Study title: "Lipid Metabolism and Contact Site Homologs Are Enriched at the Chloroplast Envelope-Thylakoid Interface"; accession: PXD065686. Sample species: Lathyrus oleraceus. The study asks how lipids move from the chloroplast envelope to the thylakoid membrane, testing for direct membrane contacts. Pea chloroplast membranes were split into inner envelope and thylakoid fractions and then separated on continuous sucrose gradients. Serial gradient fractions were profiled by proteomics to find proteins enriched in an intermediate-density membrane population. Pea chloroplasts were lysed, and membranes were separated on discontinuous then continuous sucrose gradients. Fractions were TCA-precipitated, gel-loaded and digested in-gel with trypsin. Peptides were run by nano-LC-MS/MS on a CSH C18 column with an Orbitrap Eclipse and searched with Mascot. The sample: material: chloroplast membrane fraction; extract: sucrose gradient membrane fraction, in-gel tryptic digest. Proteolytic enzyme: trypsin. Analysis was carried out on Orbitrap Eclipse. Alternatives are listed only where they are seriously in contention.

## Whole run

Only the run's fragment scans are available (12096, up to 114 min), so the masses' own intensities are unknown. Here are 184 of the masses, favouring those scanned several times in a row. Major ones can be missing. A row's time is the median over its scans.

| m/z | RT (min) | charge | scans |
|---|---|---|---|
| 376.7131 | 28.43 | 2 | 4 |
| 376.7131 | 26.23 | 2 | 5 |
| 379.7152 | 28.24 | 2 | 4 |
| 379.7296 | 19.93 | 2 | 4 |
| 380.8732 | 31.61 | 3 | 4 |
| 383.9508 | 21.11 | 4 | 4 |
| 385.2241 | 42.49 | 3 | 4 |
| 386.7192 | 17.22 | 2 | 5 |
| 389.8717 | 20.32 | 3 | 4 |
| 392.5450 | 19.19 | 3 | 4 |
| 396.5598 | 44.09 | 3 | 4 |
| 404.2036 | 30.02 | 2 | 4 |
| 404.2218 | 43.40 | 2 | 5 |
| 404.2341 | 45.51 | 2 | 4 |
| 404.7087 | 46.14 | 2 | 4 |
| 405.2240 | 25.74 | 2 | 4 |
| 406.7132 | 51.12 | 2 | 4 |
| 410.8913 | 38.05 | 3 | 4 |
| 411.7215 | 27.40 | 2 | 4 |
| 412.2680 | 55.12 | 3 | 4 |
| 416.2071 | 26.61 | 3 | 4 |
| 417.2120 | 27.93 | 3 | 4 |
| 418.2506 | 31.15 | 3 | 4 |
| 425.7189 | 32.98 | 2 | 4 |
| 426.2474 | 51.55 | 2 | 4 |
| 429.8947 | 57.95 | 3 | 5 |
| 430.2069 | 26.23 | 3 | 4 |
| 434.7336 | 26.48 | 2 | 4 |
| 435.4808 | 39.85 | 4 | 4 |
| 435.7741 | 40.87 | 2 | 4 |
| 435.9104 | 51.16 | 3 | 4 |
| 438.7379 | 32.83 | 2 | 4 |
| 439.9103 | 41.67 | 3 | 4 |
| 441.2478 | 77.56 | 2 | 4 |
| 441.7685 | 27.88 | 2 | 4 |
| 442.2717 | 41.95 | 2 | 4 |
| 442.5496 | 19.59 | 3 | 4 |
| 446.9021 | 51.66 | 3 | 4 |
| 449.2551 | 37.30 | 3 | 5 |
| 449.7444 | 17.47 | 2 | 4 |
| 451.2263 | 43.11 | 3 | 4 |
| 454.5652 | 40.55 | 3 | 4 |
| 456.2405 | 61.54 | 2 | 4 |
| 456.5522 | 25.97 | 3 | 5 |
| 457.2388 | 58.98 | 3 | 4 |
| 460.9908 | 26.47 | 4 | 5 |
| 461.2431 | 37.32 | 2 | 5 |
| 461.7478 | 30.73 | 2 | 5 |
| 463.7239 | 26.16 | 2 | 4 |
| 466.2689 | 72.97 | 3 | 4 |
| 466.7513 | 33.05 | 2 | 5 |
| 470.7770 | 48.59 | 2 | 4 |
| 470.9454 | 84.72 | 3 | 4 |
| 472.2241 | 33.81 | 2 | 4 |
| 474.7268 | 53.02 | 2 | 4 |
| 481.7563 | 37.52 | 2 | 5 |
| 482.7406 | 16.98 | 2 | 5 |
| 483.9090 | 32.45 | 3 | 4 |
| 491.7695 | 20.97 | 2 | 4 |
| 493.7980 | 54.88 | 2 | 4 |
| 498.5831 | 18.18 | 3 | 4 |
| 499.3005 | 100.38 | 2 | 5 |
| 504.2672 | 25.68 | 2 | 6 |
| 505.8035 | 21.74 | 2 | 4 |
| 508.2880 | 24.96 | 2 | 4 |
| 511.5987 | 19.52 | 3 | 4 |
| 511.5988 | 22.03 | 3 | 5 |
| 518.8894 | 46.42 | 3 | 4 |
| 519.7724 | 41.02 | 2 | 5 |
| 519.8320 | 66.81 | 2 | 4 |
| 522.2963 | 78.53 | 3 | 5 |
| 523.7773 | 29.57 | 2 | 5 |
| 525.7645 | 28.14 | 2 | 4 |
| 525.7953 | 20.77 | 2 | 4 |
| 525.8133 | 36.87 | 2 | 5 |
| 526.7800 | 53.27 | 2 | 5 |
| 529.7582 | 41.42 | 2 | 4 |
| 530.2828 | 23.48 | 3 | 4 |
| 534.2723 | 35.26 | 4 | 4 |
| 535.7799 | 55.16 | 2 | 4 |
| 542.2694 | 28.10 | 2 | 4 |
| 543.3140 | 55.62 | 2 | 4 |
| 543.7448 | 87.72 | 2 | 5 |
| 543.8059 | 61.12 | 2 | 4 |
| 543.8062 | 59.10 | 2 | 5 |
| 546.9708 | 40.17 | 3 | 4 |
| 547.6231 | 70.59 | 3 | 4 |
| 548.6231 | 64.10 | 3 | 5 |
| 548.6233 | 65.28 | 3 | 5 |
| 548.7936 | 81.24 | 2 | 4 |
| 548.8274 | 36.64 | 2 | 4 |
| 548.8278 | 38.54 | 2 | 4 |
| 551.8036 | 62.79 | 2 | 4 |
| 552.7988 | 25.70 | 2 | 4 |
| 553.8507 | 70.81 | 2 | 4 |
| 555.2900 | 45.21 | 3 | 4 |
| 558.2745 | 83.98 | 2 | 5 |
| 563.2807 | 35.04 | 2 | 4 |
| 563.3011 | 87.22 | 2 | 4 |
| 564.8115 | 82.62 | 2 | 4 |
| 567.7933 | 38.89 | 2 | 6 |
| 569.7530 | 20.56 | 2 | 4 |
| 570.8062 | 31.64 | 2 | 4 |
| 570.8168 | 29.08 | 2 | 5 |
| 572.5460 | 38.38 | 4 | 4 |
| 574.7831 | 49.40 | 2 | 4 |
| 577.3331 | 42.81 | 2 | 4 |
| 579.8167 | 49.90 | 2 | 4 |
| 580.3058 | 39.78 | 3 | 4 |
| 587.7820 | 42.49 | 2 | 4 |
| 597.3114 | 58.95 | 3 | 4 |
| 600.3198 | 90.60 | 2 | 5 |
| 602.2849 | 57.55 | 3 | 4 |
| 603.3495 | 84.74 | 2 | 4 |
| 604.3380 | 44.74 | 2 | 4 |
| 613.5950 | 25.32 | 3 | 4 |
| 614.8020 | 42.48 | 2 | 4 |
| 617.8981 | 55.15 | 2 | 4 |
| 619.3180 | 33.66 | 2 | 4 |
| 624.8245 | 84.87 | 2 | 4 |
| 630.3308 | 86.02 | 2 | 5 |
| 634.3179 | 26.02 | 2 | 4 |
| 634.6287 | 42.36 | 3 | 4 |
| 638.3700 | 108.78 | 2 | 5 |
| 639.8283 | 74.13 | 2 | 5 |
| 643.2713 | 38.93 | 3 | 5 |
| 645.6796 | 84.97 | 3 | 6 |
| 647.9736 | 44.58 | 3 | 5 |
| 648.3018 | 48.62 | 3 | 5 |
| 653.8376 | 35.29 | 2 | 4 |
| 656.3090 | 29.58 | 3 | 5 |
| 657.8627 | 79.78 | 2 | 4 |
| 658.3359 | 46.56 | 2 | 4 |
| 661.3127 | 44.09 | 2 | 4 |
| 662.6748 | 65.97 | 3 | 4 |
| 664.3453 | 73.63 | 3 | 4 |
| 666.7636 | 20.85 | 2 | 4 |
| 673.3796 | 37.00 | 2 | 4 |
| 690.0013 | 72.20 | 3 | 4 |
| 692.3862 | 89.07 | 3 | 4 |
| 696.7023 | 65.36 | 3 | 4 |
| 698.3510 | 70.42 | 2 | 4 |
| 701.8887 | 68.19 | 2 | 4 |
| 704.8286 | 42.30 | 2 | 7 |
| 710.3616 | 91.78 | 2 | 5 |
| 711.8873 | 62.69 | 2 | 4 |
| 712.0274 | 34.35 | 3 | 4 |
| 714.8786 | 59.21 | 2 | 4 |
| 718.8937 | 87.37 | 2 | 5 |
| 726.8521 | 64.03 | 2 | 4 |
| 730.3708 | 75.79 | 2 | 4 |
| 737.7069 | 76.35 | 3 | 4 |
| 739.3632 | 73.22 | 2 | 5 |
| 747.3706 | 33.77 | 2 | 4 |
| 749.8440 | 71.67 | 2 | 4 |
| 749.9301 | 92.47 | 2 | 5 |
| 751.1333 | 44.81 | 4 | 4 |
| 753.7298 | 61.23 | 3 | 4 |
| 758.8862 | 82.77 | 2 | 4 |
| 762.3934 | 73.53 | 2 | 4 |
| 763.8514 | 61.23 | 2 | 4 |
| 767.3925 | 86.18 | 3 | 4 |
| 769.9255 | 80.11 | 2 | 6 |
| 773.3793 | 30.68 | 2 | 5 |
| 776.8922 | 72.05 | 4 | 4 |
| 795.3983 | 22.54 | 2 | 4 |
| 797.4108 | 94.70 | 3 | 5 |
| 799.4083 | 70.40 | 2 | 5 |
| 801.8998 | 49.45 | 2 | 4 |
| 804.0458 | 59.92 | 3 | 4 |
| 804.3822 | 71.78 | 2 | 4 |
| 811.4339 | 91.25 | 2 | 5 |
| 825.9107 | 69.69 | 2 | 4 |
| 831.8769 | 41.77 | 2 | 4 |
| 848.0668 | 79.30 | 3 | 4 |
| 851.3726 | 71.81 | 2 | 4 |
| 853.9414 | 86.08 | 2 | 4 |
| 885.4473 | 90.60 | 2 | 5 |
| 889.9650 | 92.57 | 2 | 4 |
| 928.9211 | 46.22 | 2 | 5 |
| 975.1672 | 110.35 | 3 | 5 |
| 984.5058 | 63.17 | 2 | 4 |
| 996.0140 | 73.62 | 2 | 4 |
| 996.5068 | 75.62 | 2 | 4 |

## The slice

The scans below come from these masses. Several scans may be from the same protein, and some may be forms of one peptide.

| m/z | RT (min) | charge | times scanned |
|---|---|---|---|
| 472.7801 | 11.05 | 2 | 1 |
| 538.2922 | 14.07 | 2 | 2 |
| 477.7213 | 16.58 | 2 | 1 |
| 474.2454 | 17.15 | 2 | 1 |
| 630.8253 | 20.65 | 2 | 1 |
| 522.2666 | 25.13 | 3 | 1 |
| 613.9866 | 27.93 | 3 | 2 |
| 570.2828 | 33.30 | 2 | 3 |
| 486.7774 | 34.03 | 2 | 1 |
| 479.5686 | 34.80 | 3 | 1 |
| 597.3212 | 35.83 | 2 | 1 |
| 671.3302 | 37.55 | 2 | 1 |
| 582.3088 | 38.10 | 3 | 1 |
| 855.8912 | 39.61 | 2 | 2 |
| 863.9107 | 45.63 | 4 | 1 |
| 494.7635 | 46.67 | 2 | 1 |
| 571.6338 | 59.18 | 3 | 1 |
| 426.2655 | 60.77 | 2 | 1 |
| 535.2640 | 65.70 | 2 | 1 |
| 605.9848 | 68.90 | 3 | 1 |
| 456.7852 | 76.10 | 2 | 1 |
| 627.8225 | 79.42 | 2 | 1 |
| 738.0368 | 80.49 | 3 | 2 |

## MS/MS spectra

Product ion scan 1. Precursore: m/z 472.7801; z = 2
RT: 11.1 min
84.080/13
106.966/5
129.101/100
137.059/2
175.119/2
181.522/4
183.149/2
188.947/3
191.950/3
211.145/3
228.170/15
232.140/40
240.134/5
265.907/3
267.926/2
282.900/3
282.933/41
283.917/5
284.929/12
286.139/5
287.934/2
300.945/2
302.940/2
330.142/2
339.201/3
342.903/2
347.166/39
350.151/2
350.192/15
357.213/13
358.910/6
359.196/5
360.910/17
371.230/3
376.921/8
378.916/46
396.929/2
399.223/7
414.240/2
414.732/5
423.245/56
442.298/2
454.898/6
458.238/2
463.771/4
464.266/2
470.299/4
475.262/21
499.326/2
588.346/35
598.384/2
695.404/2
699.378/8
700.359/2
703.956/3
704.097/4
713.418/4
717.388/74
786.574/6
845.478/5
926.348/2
Match: EVKLKDGR (prob. 95%)
Explained peaks: y1 +R 175.119; y2 +G 232.140; y3 +D 347.166; y4 +K 475.262; y5 +L 588.346; b3 +EVK 357.213; b4 +L 470.299; b6 +KD 713.418; y3-NH3 330.142; y4-NH3 458.238; b3-H2O 339.201; b6-H2O 695.404; a4 442.298; parent-H2O++ 463.771; parent-NH3++ 464.266; imm. K-NH3 84.080

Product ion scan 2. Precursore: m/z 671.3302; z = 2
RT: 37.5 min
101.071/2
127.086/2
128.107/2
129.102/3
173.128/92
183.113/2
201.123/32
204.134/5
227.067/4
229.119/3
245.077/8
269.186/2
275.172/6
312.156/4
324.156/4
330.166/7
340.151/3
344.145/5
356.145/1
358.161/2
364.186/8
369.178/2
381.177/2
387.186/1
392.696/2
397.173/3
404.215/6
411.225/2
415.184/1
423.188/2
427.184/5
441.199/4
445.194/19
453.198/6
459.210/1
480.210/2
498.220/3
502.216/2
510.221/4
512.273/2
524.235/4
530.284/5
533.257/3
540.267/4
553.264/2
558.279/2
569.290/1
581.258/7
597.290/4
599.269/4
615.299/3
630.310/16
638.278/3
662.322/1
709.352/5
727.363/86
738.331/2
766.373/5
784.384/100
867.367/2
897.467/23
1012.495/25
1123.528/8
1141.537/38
Match: TVEDLGPPEEAGK (prob. 99%)
Explained peaks: y2 +GK 204.134; y3 +A 275.172; y4 +E 404.215; y5 +E 533.257; y6 +P 630.310; y7 +P 727.363; y7++ 364.186; y8 +G 784.384; y8++ 392.696; y9 +L 897.467; y10 +D 1012.495; y11 +E 1141.537; b2 +TV 201.123; b3 +E 330.166; b4 +D 445.194; b5 +L 558.279; b6 +G 615.299; y1-H2O 129.102; y4-NH3 387.186; y7-H2O 709.352; y8-H2O 766.373; y11-H2O 1123.528; b2-H2O 183.113; b3-H2O 312.156; b4-H2O 427.184; b5-H2O 540.267; b6-H2O 597.290; a2 173.128; a5 530.284; parent-H2O++ 662.322; internal ED-H2O 227.067; internal VE 229.119; internal ED 245.077; internal PPE 324.156; internal EDL-H2O 340.151; internal VED 344.145; internal PEE 356.145; internal EDL 358.161; internal GPPE 381.177; internal EDLG 415.184; internal PPEE 453.198; internal PPEEA 524.235; internal PPEEAG 581.258

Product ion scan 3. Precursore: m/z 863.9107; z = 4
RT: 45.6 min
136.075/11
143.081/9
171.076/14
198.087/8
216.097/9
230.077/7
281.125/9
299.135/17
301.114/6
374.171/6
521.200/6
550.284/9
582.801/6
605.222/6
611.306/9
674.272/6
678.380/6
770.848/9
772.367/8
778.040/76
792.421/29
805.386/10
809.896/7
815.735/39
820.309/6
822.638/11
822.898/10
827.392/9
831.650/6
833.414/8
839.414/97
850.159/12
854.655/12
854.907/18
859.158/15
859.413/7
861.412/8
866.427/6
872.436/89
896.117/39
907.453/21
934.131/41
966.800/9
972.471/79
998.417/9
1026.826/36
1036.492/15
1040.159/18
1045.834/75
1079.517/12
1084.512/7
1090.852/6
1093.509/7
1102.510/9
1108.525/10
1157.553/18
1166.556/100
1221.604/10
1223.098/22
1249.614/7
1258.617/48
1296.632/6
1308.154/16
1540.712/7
Match: no peptide assigned

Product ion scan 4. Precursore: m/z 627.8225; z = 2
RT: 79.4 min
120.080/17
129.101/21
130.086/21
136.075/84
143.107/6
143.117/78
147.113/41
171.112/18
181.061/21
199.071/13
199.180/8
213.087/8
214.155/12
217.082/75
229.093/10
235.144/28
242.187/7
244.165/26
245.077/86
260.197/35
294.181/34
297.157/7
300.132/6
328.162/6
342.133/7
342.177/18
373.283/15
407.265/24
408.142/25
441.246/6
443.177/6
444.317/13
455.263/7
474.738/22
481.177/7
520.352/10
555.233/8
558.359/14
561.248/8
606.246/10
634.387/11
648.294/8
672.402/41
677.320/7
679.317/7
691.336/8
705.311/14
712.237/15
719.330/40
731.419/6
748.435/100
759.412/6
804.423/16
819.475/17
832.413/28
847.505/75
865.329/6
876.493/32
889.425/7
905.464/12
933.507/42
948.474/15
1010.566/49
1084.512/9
Match: DEYVNNLLFK (prob. 99%)
Explained peaks: y1 +K 147.113; y2 +F 294.181; y3 +L 407.265; y4 +L 520.352; y5 +N 634.387; y6 +N 748.435; y7 +V 847.505; y8 +Y 1010.566; b2 +DE 245.077; b3 +Y 408.142; y1-H2O 129.101; y1-NH3 130.086; a2 217.082; internal NN 229.093; internal VNN 328.162; internal NNL 342.177; internal VNNL 441.246; internal NNLL 455.263; imm. F 120.080; imm. Y 136.075

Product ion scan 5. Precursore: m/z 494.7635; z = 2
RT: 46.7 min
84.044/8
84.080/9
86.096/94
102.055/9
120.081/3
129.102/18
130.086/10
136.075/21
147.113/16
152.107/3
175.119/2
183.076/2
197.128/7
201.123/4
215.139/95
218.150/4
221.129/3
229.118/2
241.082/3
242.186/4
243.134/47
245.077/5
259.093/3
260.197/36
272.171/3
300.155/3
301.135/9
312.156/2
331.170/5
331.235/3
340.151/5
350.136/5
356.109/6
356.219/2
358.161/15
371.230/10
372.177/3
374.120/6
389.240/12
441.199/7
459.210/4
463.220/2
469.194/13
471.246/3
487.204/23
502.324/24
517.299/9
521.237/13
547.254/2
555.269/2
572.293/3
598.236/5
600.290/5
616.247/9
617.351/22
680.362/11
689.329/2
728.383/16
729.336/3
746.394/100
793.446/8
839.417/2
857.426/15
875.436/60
Match: LEEDLELK (prob. 99%)
Explained peaks: y1 +K 147.113; y2 +L 260.197; y3 +E 389.240; y4 +L 502.324; y5 +D 617.351; y6 +E 746.394; y7 +E 875.436; b2 +LE 243.134; b3 +E 372.177; b4 +D 487.204; b5 +L 600.290; b6 +E 729.336; y1-H2O 129.102; y1-NH3 130.086; y2-H2O 242.186; y3-H2O 371.230; y6-H2O 728.383; y7-H2O 857.426; b4-H2O 469.194; a2 215.139; a4 459.210; a5 572.293; internal DL-CO 201.123; internal DL 229.118; internal EE-H2O 241.082; internal ED 245.077; internal EE 259.093; internal EDL-H2O 340.151; internal EED-H2O 356.109; internal LEL 356.219; internal EDL 358.161; internal EED 374.120; internal DLEL 471.246; imm. E-H2O 84.044; imm. K-NH3 84.080; imm. L/I 86.096; imm. E 102.055

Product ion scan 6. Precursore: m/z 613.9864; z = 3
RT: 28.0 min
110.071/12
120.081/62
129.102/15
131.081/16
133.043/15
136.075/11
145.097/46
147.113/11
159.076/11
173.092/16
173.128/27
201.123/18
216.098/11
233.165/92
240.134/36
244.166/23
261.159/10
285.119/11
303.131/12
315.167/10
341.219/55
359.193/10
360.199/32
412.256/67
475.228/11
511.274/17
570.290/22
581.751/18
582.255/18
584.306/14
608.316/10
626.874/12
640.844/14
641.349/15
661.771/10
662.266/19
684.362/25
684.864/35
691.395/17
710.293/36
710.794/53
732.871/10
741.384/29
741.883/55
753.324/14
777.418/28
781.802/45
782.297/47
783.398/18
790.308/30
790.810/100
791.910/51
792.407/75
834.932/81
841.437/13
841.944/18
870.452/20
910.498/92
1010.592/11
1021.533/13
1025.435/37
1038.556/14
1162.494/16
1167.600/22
Match: GTVTNSIEQPSKADAPPK (prob. 99%)
Explained peaks: y1 +K 147.113; y2 +P 244.166; y3 +P 341.219; y4 +A 412.256; y9 910.498; y10 +Q 1038.556; y11 +E 1167.600; y11++ 584.306; y12++ +I 640.844; y13++ +S 684.362; y14++ +N 741.384; y15++ +T 791.910; y16++ +V 841.437; b2 +GT 159.076; b4 +VT 359.193; y1-H2O 129.102; y10-NH3 1021.533; y10-NH3++ 511.274; y14-NH3++ 732.871; y15-NH3++ 783.398; b3-H2O 240.134; a2 131.081; parent-NH3+++ 608.316; internal TNS-H2O 285.119; internal TNS 303.131; internal VTN 315.167; internal PSKADA 570.290; y12++ isotope 641.349; y13++ isotope 684.864; y15++ isotope 792.407; y16++ isotope 841.944

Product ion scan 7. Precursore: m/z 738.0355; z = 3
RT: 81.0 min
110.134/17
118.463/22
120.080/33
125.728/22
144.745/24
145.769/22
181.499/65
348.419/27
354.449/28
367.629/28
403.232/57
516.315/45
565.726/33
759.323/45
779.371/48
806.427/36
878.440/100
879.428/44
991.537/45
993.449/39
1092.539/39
Match: LGEHNIDVLEGNEQFINAAK picked at isotope +1 (prob. 90%)
Explained peaks: y4 403.232; y5 +I 516.315; b7 779.371; b8 +V 878.440; imm. F 120.080

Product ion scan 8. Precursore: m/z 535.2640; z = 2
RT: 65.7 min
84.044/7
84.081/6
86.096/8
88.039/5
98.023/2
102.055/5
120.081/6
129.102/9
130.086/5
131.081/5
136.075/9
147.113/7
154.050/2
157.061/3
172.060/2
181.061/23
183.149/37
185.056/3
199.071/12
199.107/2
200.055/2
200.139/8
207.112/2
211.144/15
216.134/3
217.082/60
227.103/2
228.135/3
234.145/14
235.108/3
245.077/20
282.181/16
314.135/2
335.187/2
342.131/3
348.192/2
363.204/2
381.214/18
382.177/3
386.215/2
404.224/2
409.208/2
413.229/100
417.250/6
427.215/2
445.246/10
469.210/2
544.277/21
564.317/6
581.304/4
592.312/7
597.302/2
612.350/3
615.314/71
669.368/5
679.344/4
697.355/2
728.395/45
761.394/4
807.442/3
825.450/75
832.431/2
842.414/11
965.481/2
Match: DEPLAYFSK (prob. 99%)
Explained peaks: y1 +K 147.113; y2 +S 234.145; y3 +F 381.214; y4 +Y 544.277; y5 +A 615.314; y6 +L 728.395; y7 +P 825.450; y7++ 413.229; b2 +DE 245.077; b3 +P 342.131; y1-H2O 129.102; y1-NH3 130.086; y2-H2O 216.134; y3-H2O 363.204; y5-H2O 597.302; y7-H2O 807.442; y7-H2O++ 404.224; a1 88.039; a2 217.082; a3 314.135; internal PL-CO 183.149; internal EP-CO 199.107; internal AY-CO 207.112; internal PL 211.144; internal EP 227.103; internal AY 235.108; internal PLA 282.181; internal LAY 348.192; internal AYF 382.177; internal PLAY 445.246; internal AYFS 469.210; internal PLAYF 592.312; internal PLAYFS 679.344; imm. E-H2O 84.044; imm. K-NH3 84.081; imm. L/I 86.096; imm. E 102.055; imm. F 120.081; imm. Y 136.075

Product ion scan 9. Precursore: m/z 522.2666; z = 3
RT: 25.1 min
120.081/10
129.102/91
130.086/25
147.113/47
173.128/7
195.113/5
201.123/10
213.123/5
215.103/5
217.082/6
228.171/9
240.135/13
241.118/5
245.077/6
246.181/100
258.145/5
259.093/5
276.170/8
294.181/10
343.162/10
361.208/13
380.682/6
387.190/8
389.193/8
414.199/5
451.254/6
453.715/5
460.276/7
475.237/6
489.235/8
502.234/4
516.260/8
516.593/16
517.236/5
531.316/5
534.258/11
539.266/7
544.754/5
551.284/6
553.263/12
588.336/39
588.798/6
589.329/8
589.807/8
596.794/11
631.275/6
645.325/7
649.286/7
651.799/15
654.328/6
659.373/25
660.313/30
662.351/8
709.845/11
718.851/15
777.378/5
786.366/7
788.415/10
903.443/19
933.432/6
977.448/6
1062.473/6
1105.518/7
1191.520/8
Match: KEEFKDEAGAVDVK (prob. 99%)
Explained peaks: y1 +K 147.113; y2 +V 246.181; y3 +D 361.208; y4 +V 460.276; y5 +A 531.316; y6 +G 588.336; y7 +A 659.373; y8 +E 788.415; y9 +D 903.443; y11++ +FK 589.807; y12++ +E 654.328; y13++ +E 718.851; b2 +KE 258.145; b3 +E 387.190; b4 +F 534.258; b5 +K 662.351; b6 +D 777.378; b6++ 389.193; b7++ +E 453.715; b8++ +A 489.235; b10 +GA 1105.518; b10++ 553.263; b12++ +VD 660.313; b13++ +V 709.845; y1-H2O 129.102; y1-NH3 130.086; y2-H2O 228.171; b2-H2O 240.135; b2-NH3 241.118; b5-NH3 645.325; b6-NH3++ 380.682; b10-NH3++ 544.754; b12-NH3++ 651.799; parent-H2O+++ 516.260; parent-NH3+++ 516.593; internal VD 215.103; internal DE-CO 217.082; internal DE 245.077; internal EE 259.093; internal FK 276.170; internal GAVD 343.162; imm. F 120.081

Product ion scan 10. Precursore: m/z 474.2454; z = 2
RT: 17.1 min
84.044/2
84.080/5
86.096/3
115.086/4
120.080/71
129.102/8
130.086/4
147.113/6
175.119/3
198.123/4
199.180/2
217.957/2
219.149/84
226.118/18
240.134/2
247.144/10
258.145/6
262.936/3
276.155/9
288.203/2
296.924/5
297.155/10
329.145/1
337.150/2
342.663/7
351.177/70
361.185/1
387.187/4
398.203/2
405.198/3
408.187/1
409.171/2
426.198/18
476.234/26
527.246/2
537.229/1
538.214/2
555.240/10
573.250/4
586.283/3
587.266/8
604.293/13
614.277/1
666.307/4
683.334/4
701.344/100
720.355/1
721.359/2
Match: FVPQAEEK (prob. 99%)
Explained peaks: y1 +K 147.113; y2 +E 276.155; y3 +E 405.198; y4 +A 476.234; y5 +Q 604.293; y6 +P 701.344; y6++ 351.177; b2 +FV 247.144; y1-H2O 129.102; y1-NH3 130.086; y2-H2O 258.145; y3-H2O 387.187; y5-H2O 586.283; y5-NH3 587.266; y6-H2O 683.334; y6-NH3++ 342.663; a2 219.149; internal PQ-CO 198.123; internal PQ 226.118; internal PQA 297.155; internal QAE 329.145; internal PQAE 426.198; internal PQAEE 555.240; imm. E-H2O 84.044; imm. K-NH3 84.080; imm. F 120.080

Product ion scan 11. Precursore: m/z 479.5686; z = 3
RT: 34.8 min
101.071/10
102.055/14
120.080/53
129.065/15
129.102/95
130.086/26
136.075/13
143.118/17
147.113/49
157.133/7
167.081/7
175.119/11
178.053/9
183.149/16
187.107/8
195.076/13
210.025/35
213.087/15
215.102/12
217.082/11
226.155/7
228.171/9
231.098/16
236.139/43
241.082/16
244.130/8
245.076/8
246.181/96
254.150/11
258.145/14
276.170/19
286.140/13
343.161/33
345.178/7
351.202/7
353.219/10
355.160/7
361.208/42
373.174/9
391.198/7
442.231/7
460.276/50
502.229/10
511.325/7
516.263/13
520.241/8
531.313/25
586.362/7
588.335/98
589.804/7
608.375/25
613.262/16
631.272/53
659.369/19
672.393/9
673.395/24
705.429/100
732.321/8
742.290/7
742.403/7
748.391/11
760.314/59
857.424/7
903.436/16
Against scan 9, the neutral mass is about 128.09 Da lighter. Recurring here: that scan's y2, y3, y4, y5, y6, y7, y9 and y11++.
Match: EEFKDEAGAVDVK (prob. 99%)
Explained peaks: y1 +K 147.113; y2 +V 246.181; y3 +D 361.208; y4 +V 460.276; y5 +A 531.313; y6 +G 588.335; y7 +A 659.369; y9 +DE 903.436; y11++ +FK 589.804; y1-H2O 129.102; y1-NH3 130.086; y2-H2O 228.171; b2-H2O 241.082; b5-H2O 631.272; b6-H2O 760.314; a1 102.055; a2 231.098; internal AG-CO 101.071; internal AG 129.065; internal VD-CO 187.107; internal VD 215.102; internal DE-CO 217.082; internal KD 244.130; internal DE 245.076; internal FK 276.170; internal AVD 286.140; internal GAVD 343.161; internal KDE-H2O 355.160; internal KDE 373.174; internal FKD 391.198; internal EFKD 520.241; imm. F 120.080

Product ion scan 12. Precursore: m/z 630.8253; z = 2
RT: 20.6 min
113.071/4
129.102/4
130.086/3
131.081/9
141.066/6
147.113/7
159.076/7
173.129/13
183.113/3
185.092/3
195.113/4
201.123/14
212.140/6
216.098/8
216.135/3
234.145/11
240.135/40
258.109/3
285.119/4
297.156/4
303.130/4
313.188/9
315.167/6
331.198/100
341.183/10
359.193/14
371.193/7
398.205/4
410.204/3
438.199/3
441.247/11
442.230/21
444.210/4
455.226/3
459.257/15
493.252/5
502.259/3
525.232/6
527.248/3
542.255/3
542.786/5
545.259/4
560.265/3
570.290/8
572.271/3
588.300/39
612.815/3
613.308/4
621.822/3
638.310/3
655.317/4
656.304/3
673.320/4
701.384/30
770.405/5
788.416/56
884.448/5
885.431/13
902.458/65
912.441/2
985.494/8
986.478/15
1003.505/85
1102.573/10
Compared with scan 6, the neutral mass is about 579.30 Da lighter. Recurring here: that scan's b2, b4 and y1. Shifted by that mass, divided by the ion's charge: scan 6's y9 to 331.198 (y3 here), y10 to 459.257 (y4 here), y11 to 588.300 (y5 here), y15++ to 502.259 (y9++ here).
Match: GTVTNSIEQPSK (prob. 99%)
Explained peaks: y1 +K 147.113; y2 +S 234.145; y3 +P 331.198; y4 +Q 459.257; y5 +E 588.300; y6 +I 701.384; y7 +S 788.416; y8 +N 902.458; y9 +T 1003.505; y9++ 502.259; y10 +V 1102.573; b2 +GT 159.076; b4 +VT 359.193; b6 +NS 560.265; y1-H2O 129.102; y1-NH3 130.086; y2-H2O 216.135; y3-H2O 313.188; y4-H2O 441.247; y4-NH3 442.230; y5-H2O 570.290; y7-H2O 770.405; y8-H2O 884.448; y8-NH3 885.431; y9-H2O 985.494; y9-NH3 986.478; y9-H2O++ 493.252; y10-H2O++ 542.786; b2-H2O 141.066; b3-H2O 240.135; b4-H2O 341.183; b5-H2O 455.226; b6-H2O 542.255; b9-H2O 912.441; a2 131.081; parent-H2O++ 621.822; internal TV-CO 173.129; internal TV-H2O 183.113; internal PS 185.092; internal TV 201.123; internal TN 216.098; internal EQ 258.109; internal TNS-H2O 285.119; internal VTN-H2O 297.156; internal TNS 303.130; internal VTN 315.167; internal IEQ 371.193; internal NSIE 444.210

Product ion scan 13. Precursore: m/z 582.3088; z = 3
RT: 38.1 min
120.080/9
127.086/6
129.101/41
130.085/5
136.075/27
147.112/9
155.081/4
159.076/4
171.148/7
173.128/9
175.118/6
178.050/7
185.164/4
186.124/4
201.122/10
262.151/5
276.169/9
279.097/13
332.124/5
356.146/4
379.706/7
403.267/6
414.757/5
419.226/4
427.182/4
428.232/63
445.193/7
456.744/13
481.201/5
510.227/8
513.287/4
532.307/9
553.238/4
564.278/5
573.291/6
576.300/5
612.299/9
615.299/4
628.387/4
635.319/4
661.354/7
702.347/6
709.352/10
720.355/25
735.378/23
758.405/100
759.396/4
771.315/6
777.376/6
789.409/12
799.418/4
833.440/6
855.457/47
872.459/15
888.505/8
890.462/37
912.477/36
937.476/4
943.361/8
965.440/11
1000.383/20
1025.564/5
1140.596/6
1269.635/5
Match: FKTVEDLGPPEEAGKK (prob. 99%)
Explained peaks: y1 +K 147.112; y4 +AGK 403.267; y5 +E 532.307; y6 +E 661.354; y7 +P 758.405; y7++ 379.706; y8 +P 855.457; y8++ 428.232; y9 +G 912.477; y9++ 456.744; y10 +L 1025.564; y10++ 513.287; y11 +D 1140.596; y12 +E 1269.635; y12++ 635.319; y14++ +TV 735.378; y15++ +K 799.418; b2 +FK 276.169; b6 720.355; b7 +L 833.440; b8 +G 890.462; y1-H2O 129.101; y1-NH3 130.085; y8-H2O++ 419.226; b6-H2O 702.347; b8-H2O 872.459; parent-H2O+++ 576.300; internal GP-CO 127.086; internal GP 155.081; internal TV-CO 173.128; internal GK 186.124; internal TV 201.122; internal PEE 356.146; internal PEEA 427.182; internal TVED 445.193; internal PEEAGK 612.299; imm. F 120.080

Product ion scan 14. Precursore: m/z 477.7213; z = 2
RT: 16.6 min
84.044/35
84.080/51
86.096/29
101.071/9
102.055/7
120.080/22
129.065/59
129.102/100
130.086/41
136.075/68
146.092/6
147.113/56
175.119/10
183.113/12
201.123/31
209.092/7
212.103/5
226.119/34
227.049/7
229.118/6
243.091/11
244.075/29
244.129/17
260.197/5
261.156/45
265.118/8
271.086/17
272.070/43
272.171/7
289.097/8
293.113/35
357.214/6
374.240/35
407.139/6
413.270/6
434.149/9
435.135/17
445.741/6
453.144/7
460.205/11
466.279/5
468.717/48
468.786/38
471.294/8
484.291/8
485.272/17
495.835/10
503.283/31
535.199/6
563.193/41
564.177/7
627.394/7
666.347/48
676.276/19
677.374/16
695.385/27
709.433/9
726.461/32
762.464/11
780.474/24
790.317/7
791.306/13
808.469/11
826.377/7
Match: QC[Carbamidomethyl]YELNK (prob. 99%)
Explained peaks: y1 +K 147.113; y2 +N 261.156; y3 +L 374.240; y4 +E 503.283; y5 +Y 666.347; y6 +C[Carbamidomethyl] 826.377; b2 +QC[Carbamidomethyl] 289.097; y1-H2O 129.102; y1-NH3 130.086; y2-NH3 244.129; y3-NH3 357.214; y4-H2O 485.272; b2-H2O 271.086; b2-NH3 272.070; b3-H2O 434.149; b3-NH3 435.135; b4-H2O 563.193; b4-NH3 564.177; b5-H2O 676.276; b6-H2O 790.317; b6-NH3 791.306; a1 101.071; parent-H2O++ 468.717; internal YE-CO 265.118; internal YE 293.113; internal C[Carbamidomethyl]YE 453.144; imm. E-H2O 84.044; imm. K-NH3 84.080; imm. L/I 86.096; imm. E 102.055; imm. Y 136.075

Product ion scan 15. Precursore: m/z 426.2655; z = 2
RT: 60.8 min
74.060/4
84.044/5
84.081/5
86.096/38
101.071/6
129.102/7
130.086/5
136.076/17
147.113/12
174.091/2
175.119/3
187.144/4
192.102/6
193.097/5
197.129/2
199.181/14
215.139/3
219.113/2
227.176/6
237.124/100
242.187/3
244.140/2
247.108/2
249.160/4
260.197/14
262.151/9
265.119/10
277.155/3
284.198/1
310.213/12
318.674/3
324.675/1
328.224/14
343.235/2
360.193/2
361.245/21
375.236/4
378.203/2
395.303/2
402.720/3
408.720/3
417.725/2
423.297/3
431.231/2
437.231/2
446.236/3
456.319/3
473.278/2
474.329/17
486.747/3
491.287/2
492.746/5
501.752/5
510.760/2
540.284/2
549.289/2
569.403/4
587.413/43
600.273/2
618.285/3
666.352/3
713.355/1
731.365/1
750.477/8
Match: TYLLTLK (prob. 99%)
Explained peaks: y1 +K 147.113; y2 +L 260.197; y3 +T 361.245; y4 +L 474.329; y5 +L 587.413; y6 +Y 750.477; b2 +TY 265.119; b3 +L 378.203; b4 +L 491.287; y1-H2O 129.102; y1-NH3 130.086; y2-H2O 242.187; y3-H2O 343.235; y4-H2O 456.319; y5-H2O 569.403; b2-H2O 247.108; b3-H2O 360.193; b4-H2O 473.278; a1 74.060; a2 237.124; internal LT-CO 187.144; internal LT-H2O 197.129; internal LL-CO 199.181; internal LT 215.139; internal LL 227.176; internal YL-CO 249.160; internal YL 277.155; internal LLT-H2O 310.213; internal LLT 328.224; imm. K-NH3 84.081; imm. L/I 86.096; imm. Y 136.076

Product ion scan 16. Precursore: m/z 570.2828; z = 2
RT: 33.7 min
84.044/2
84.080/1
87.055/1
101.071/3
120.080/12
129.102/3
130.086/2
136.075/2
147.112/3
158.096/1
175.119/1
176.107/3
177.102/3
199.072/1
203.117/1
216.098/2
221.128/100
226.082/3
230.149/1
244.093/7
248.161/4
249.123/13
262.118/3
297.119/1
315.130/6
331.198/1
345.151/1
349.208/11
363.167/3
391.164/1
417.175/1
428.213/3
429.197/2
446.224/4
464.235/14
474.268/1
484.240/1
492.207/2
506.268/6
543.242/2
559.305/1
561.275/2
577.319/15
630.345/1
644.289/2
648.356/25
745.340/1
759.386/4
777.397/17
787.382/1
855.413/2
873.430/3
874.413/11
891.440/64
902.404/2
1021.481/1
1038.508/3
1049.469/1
Match: TFNEALDTTK (prob. 99%)
Explained peaks: y1 +K 147.112; y2 +T 248.161; y3 +T 349.208; y4 +D 464.235; y5 +L 577.319; y6 +A 648.356; y7 +E 777.397; y8 +N 891.440; y8++ 446.224; y9 +F 1038.508; b2 +TF 249.123; b3 +N 363.167; b4 +E 492.207; y1-H2O 129.102; y1-NH3 130.086; y2-H2O 230.149; y3-H2O 331.198; y5-H2O 559.305; y6-H2O 630.345; y7-H2O 759.386; y8-H2O 873.430; y8-NH3 874.413; y9-NH3 1021.481; b3-H2O 345.151; a2 221.128; parent-H2O++ 561.275; internal NE-CO 216.098; internal NE-H2O 226.082; internal NE 244.093; internal FN 262.118; internal NEA-H2O 297.119; internal NEA 315.130; internal FNE 391.164; internal NEAL 428.213; internal EALD 429.197; imm. E-H2O 84.044; imm. K-NH3 84.080; imm. N 87.055; imm. F 120.080

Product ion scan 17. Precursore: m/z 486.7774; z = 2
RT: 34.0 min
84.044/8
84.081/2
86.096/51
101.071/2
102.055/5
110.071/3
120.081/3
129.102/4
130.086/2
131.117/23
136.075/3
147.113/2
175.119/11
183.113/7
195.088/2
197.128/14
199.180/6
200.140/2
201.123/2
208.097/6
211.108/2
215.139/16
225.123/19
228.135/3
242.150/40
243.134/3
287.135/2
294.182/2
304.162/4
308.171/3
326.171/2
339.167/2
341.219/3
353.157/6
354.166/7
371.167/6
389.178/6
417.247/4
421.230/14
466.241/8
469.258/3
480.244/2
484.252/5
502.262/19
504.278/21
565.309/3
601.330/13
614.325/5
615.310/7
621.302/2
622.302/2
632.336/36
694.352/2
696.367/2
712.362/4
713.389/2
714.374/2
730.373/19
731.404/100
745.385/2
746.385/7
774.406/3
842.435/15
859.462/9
Match: LQVQSLER (prob. 99%)
Explained peaks: y1 +R 175.119; y2 +E 304.162; y3 +L 417.247; y4 +S 504.278; y5 +Q 632.336; y6 +V 731.404; y7 +Q 859.462; b2 +LQ 242.150; b3 +V 341.219; y2-NH3 287.135; y5-H2O 614.325; y5-NH3 615.310; y6-H2O 713.389; y6-NH3 714.374; y7-NH3 842.435; y7-H2O++ 421.230; b2-NH3 225.123; internal SL-H2O 183.113; internal QV-CO 200.140; internal SL 201.123; internal LE-CO 215.139; internal QV 228.135; internal LE 243.134; imm. E-H2O 84.044; imm. L/I 86.096; imm. Q 101.071; imm. E 102.055

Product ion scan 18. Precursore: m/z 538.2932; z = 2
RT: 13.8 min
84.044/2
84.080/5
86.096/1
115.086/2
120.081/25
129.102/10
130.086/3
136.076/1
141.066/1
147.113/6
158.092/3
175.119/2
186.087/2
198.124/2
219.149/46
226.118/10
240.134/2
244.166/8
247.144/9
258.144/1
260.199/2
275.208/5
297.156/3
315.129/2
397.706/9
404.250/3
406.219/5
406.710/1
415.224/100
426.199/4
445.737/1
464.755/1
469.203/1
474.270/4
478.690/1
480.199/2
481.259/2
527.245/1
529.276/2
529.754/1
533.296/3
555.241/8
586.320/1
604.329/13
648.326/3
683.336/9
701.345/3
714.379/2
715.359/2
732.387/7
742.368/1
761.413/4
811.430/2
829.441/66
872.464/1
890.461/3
Compared with scan 10, this peptide measures about 128.10 Da heavier. Recurring here: that scan's b2 and y1. Shifted by that mass: that scan's y2 to 404.250 (y3 here), y3 to 533.296 (y4 here), y4 to 604.329 (y5 here), y5 to 732.387 (y6 here), y6 to 829.441 (y7 here).
Match: FVPQAEEKK (prob. 99%)
Explained peaks: y1 +K 147.113; y2 +K 275.208; y3 +E 404.250; y4 +E 533.296; y5 +A 604.329; y6 +Q 732.387; y7 +P 829.441; y7++ 415.224; y8++ +V 464.755; b2 +FV 247.144; y1-H2O 129.102; y1-NH3 130.086; y4-H2O++ 258.144; y5-H2O 586.320; y6-H2O 714.379; y6-NH3 715.359; y7-H2O 811.430; y7-H2O++ 406.219; y7-NH3++ 406.710; a2 219.149; internal PQ-CO 198.124; internal PQ 226.118; internal PQA 297.156; internal PQAE 426.199; internal PQAEE 555.241; internal PQAEEK 683.336; imm. E-H2O 84.044; imm. K-NH3 84.080; imm. F 120.081

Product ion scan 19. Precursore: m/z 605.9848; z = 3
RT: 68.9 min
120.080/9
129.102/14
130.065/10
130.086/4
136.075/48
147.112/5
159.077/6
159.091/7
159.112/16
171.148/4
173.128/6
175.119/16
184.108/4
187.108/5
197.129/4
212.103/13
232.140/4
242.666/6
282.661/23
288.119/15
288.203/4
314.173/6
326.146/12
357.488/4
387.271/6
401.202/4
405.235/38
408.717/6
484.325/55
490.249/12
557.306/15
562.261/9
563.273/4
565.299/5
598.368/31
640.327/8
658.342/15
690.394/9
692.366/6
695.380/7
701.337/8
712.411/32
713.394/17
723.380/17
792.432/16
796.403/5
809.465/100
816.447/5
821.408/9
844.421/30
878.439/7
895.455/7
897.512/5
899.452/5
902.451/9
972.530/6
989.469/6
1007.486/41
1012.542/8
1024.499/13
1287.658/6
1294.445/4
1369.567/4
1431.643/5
Match: TGEIKEWYPNNPVLR (prob. 99%)
Explained peaks: y1 +R 175.119; y2 +L 288.203; y3 +V 387.271; y4 +P 484.325; y4++ 242.666; y5 +N 598.368; y6 +N 712.411; y7 +P 809.465; y7++ 405.235; y8 +Y 972.530; y10 +EW 1287.658; b2 +TG 159.077; b3 +E 288.119; b4 +I 401.202; b6 +KE 658.342; b7 +W 844.421; b8 +Y 1007.486; y6-NH3 695.380; y7-NH3 792.432; b6-H2O 640.327; b8-H2O 989.469; internal PN-CO 184.108; internal PV 197.129; internal PN 212.103; internal PNN 326.146; internal IKEW 557.306; imm. Y 136.075; imm. W 159.091

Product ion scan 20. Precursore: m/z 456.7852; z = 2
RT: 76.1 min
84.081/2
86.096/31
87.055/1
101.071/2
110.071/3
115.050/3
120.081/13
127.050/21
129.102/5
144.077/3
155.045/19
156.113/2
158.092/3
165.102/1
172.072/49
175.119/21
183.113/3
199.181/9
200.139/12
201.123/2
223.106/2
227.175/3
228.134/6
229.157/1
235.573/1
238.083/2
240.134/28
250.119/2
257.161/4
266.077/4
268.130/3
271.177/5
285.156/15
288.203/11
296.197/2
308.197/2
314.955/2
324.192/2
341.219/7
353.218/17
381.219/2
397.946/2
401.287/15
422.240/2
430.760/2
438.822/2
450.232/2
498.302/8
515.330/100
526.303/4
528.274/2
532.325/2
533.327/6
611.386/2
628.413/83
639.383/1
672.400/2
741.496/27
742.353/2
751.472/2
Match: GNLLNILR (prob. 99%)
Explained peaks: y1 +R 175.119; y2 +L 288.203; y3 +I 401.287; y4 +N 515.330; y5 +L 628.413; y6 +L 741.496; b2 +GN 172.072; b3 +L 285.156; y1-NH3 158.092; y2-NH3 271.177; y4-NH3 498.302; y5-NH3 611.386; b2-NH3 155.045; b3-NH3 268.130; a2 144.077; a3 257.161; internal LL-CO 199.181; internal NL-CO 200.139; internal LL 227.175; internal NL 228.134; internal NLL 341.219; imm. L/I 86.096; imm. N 87.055

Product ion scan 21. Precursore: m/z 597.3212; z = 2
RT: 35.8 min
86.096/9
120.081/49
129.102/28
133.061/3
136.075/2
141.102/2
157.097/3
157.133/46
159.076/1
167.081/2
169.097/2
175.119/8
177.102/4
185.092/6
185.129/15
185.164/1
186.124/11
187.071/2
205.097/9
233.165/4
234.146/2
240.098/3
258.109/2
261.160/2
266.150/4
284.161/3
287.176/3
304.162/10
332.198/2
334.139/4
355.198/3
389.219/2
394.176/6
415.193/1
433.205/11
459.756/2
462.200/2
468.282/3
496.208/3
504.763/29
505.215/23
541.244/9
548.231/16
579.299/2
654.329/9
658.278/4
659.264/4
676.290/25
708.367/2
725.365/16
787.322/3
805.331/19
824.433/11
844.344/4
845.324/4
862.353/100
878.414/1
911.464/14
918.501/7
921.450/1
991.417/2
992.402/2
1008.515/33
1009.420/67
Match: GKPSVALFC[Carbamidomethyl]SK (prob. 99%)
Explained peaks: y2 +SK 234.146; y3 +C[Carbamidomethyl] 394.176; y4 +F 541.244; y5 +L 654.329; y6 +A 725.365; y7 +V 824.433; y8 +S 911.464; y9 +P 1008.515; y9++ 504.763; b2 +GK 186.124; y1-H2O 129.102; b2-NH3 169.097; b3-NH3 266.150; internal PSV 284.161; internal ALF 332.198; internal PSVA 355.198; internal PSVAL 468.282; imm. L/I 86.096; imm. F 120.081

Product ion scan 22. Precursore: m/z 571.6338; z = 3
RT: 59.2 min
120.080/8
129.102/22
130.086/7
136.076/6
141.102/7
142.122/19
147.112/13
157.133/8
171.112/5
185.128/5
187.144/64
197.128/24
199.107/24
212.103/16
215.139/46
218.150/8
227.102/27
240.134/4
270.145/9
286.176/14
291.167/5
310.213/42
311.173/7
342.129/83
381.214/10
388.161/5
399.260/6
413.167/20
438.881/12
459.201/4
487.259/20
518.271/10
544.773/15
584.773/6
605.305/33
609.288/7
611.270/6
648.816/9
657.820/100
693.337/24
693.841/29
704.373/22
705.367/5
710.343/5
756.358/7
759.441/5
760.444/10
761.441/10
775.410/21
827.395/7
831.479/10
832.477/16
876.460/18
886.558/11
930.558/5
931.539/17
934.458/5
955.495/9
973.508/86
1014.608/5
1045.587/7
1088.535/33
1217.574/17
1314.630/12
Match: ITLAPEDPTAVSHYAK (prob. 99%)
Explained peaks: y1 +K 147.112; y2 +A 218.150; y3 +Y 381.214; y4 +H 518.271; y5 +S 605.305; y6 +V 704.373; y7 +A 775.410; y8 +T 876.460; y9 +P 973.508; y9++ 487.259; y10 +D 1088.535; y10++ 544.773; y11 +E 1217.574; y11++ 609.288; y12 +P 1314.630; y12++ 657.820; y13++ +A 693.337; b2 +IT 215.139; b4 +LA 399.260; y1-H2O 129.102; y1-NH3 130.086; y9-H2O 955.495; y12-H2O++ 648.816; b2-H2O 197.128; b3-H2O 310.213; a2 187.144; internal LA-CO 157.133; internal AV 171.112; internal LA 185.128; internal PT 199.107; internal PE 227.102; internal PTA 270.145; internal TLA 286.176; internal PED 342.129; internal SHY 388.161; internal APED 413.167; internal SHYA 459.201; internal PEDPTA 611.270; imm. Y 136.076; y13++ isotope 693.841

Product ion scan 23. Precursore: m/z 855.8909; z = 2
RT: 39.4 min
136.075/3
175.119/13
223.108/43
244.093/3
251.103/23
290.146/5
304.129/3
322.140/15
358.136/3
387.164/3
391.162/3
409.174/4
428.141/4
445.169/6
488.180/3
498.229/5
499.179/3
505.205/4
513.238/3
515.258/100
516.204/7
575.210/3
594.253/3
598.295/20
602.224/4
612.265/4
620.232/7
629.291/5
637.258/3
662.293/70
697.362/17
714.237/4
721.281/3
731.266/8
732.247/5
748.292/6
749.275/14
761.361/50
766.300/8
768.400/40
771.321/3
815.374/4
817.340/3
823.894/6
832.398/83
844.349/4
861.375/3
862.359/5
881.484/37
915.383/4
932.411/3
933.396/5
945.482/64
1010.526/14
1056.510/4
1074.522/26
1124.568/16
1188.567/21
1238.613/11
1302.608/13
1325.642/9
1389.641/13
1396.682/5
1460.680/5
Match: SYASNNELAVM[Oxidation]PQDR (prob. 99%)
Explained peaks: y1 +R 175.119; y2 +D 290.146; y4 +PQ 515.258; y5 +M[Oxidation] 662.293; y6 +V 761.361; y7 +A 832.398; y8 +L 945.482; y9 +E 1074.522; y10 +N 1188.567; y11 +N 1302.608; y12 +S 1389.641; y13 +A 1460.680; b2 +SY 251.103; b3 +A 322.140; b4 +S 409.174; b6 +NN 637.258; b7 +E 766.300; y4-NH3 498.229; y5-CH4SO 598.295; y6-CH4SO 697.362; y7-CH4SO 768.400; y7-NH3 815.374; y8-CH4SO 881.484; y9-CH4SO 1010.526; y9-H2O 1056.510; y10-CH4SO 1124.568; y11-CH4SO 1238.613; y12-CH4SO 1325.642; y13-CH4SO 1396.682; b3-H2O 304.129; b4-H2O 391.162; b5-H2O 505.205; b6-NH3 620.232; b7-H2O 748.292; b7-NH3 749.275; b8-H2O 861.375; b8-NH3 862.359; b9-H2O 932.411; b9-NH3 933.396; a2 223.108; parent-CH4SO++ 823.894; internal NE 244.093; internal NNE 358.136; internal ASNN 387.164; internal SNNE 445.169; internal M[Oxidation]PQD 488.180; imm. Y 136.075

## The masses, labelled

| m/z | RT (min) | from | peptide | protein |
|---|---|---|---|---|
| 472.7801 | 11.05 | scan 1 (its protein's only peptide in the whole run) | EVKLKDGR | Monodehydroascorbate reductase (Q40977) (rests on one peptide) |
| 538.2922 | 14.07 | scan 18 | FVPQAEEKK | Photosynthetic NDH subunit of subcomplex B 1 (A0A9D4VZ51) |
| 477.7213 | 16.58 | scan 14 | QC[Carbamidomethyl]YELNK | Photosynthetic NDH subunit of subcomplex B 1 (A0A9D4VZ51) |
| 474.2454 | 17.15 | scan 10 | FVPQAEEK | Photosynthetic NDH subunit of subcomplex B 1 (A0A9D4VZ51) |
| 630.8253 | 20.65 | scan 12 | GTVTNSIEQPSK | Transmembrane protein (A0A9D4XG29) |
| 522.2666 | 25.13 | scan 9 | KEEFKDEAGAVDVK | ATP synthase 24 kDa subunit, mitochondrial (A0A9D4VI41) |
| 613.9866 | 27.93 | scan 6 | GTVTNSIEQPSKADAPPK | Transmembrane protein (A0A9D4XG29) |
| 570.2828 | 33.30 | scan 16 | TFNEALDTTK | Phosphoglycerate kinase (A0A9D5B9J8) |
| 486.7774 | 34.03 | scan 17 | LQVQSLER | Peptidoglycan binding-like domain-containing protein (A0A9D4WB05) |
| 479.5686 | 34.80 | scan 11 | EEFKDEAGAVDVK | ATP synthase 24 kDa subunit, mitochondrial (A0A9D4VI41) |
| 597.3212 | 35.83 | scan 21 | GKPSVALFC[Carbamidomethyl]SK | Photosynthetic NDH subunit of subcomplex B 1 (A0A9D4VZ51) |
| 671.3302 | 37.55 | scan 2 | TVEDLGPPEEAGK | PsbP domain-containing protein 1 (A0A9D5AUA0) |
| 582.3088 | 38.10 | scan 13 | FKTVEDLGPPEEAGKK | PsbP domain-containing protein 1 (A0A9D5AUA0) |
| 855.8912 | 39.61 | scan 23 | SYASNNELAVM[Oxidation]PQDR | PsbP domain-containing protein 1 (A0A9D5AUA0) |
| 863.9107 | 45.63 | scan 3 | unassigned | - |
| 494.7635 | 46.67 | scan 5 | LEEDLELK | ATP synthase 24 kDa subunit, mitochondrial (A0A9D4VI41) |
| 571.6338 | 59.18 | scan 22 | ITLAPEDPTAVSHYAK | ATP synthase 24 kDa subunit, mitochondrial (A0A9D4VI41) |
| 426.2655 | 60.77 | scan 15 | TYLLTLK | ATP synthase 24 kDa subunit, mitochondrial (A0A9D4VI41) |
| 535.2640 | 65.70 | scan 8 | DEPLAYFSK | Variant 2, ABC transporter G member 7 (A0A9D5AB04) |
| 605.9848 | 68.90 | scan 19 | TGEIKEWYPNNPVLR | Rieske domain-containing protein (A0A9D5BDL3) |
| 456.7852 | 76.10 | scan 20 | GNLLNILR | Mitochondrial adenine nucleotide transporter BTL3 (A0A9D4WUH5) |
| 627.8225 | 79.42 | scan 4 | DEYVNNLLFK | Variant 2, ABC transporter G member 7 (A0A9D5AB04) |
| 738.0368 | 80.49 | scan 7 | LGEHNIDVLEGNEQFINAAK picked at isotope +1 | Trypsin (P00761) of Sus scrofa, a contaminant |

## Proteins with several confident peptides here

- Scans 2, 13 and 23: 3 peptides of PsbP domain-containing protein 1 (KIW84_030677, A0A9D5AUA0). These scans cover residues 122-137 and 182-196 of its 250 residues.
- Scans 4 and 8: 2 peptides of Variant 2, ABC transporter G member 7 (KIW84_065945, A0A9D5AB04). These scans cover residues 280-289 and 394-402 of its 818 residues.
- Scans 5, 9, 11, 15 and 22: 5 peptides of ATP synthase 24 kDa subunit, mitochondrial (KIW84_071369, A0A9D4VI41). These scans cover residues 157-172, 206-212, 277-284 and 307-320 of its 328 residues.
- Scans 6 and 12: 2 peptides of Transmembrane protein (KIW84_042992, A0A9D4XG29). These scans cover residues 99-116 of its 184 residues.
- Scans 10, 14, 18 and 21: 4 peptides of Photosynthetic NDH subunit of subcomplex B 1 (KIW84_076945, A0A9D4VZ51). These scans cover residues 167-173, 412-422 and 428-436 of its 469 residues.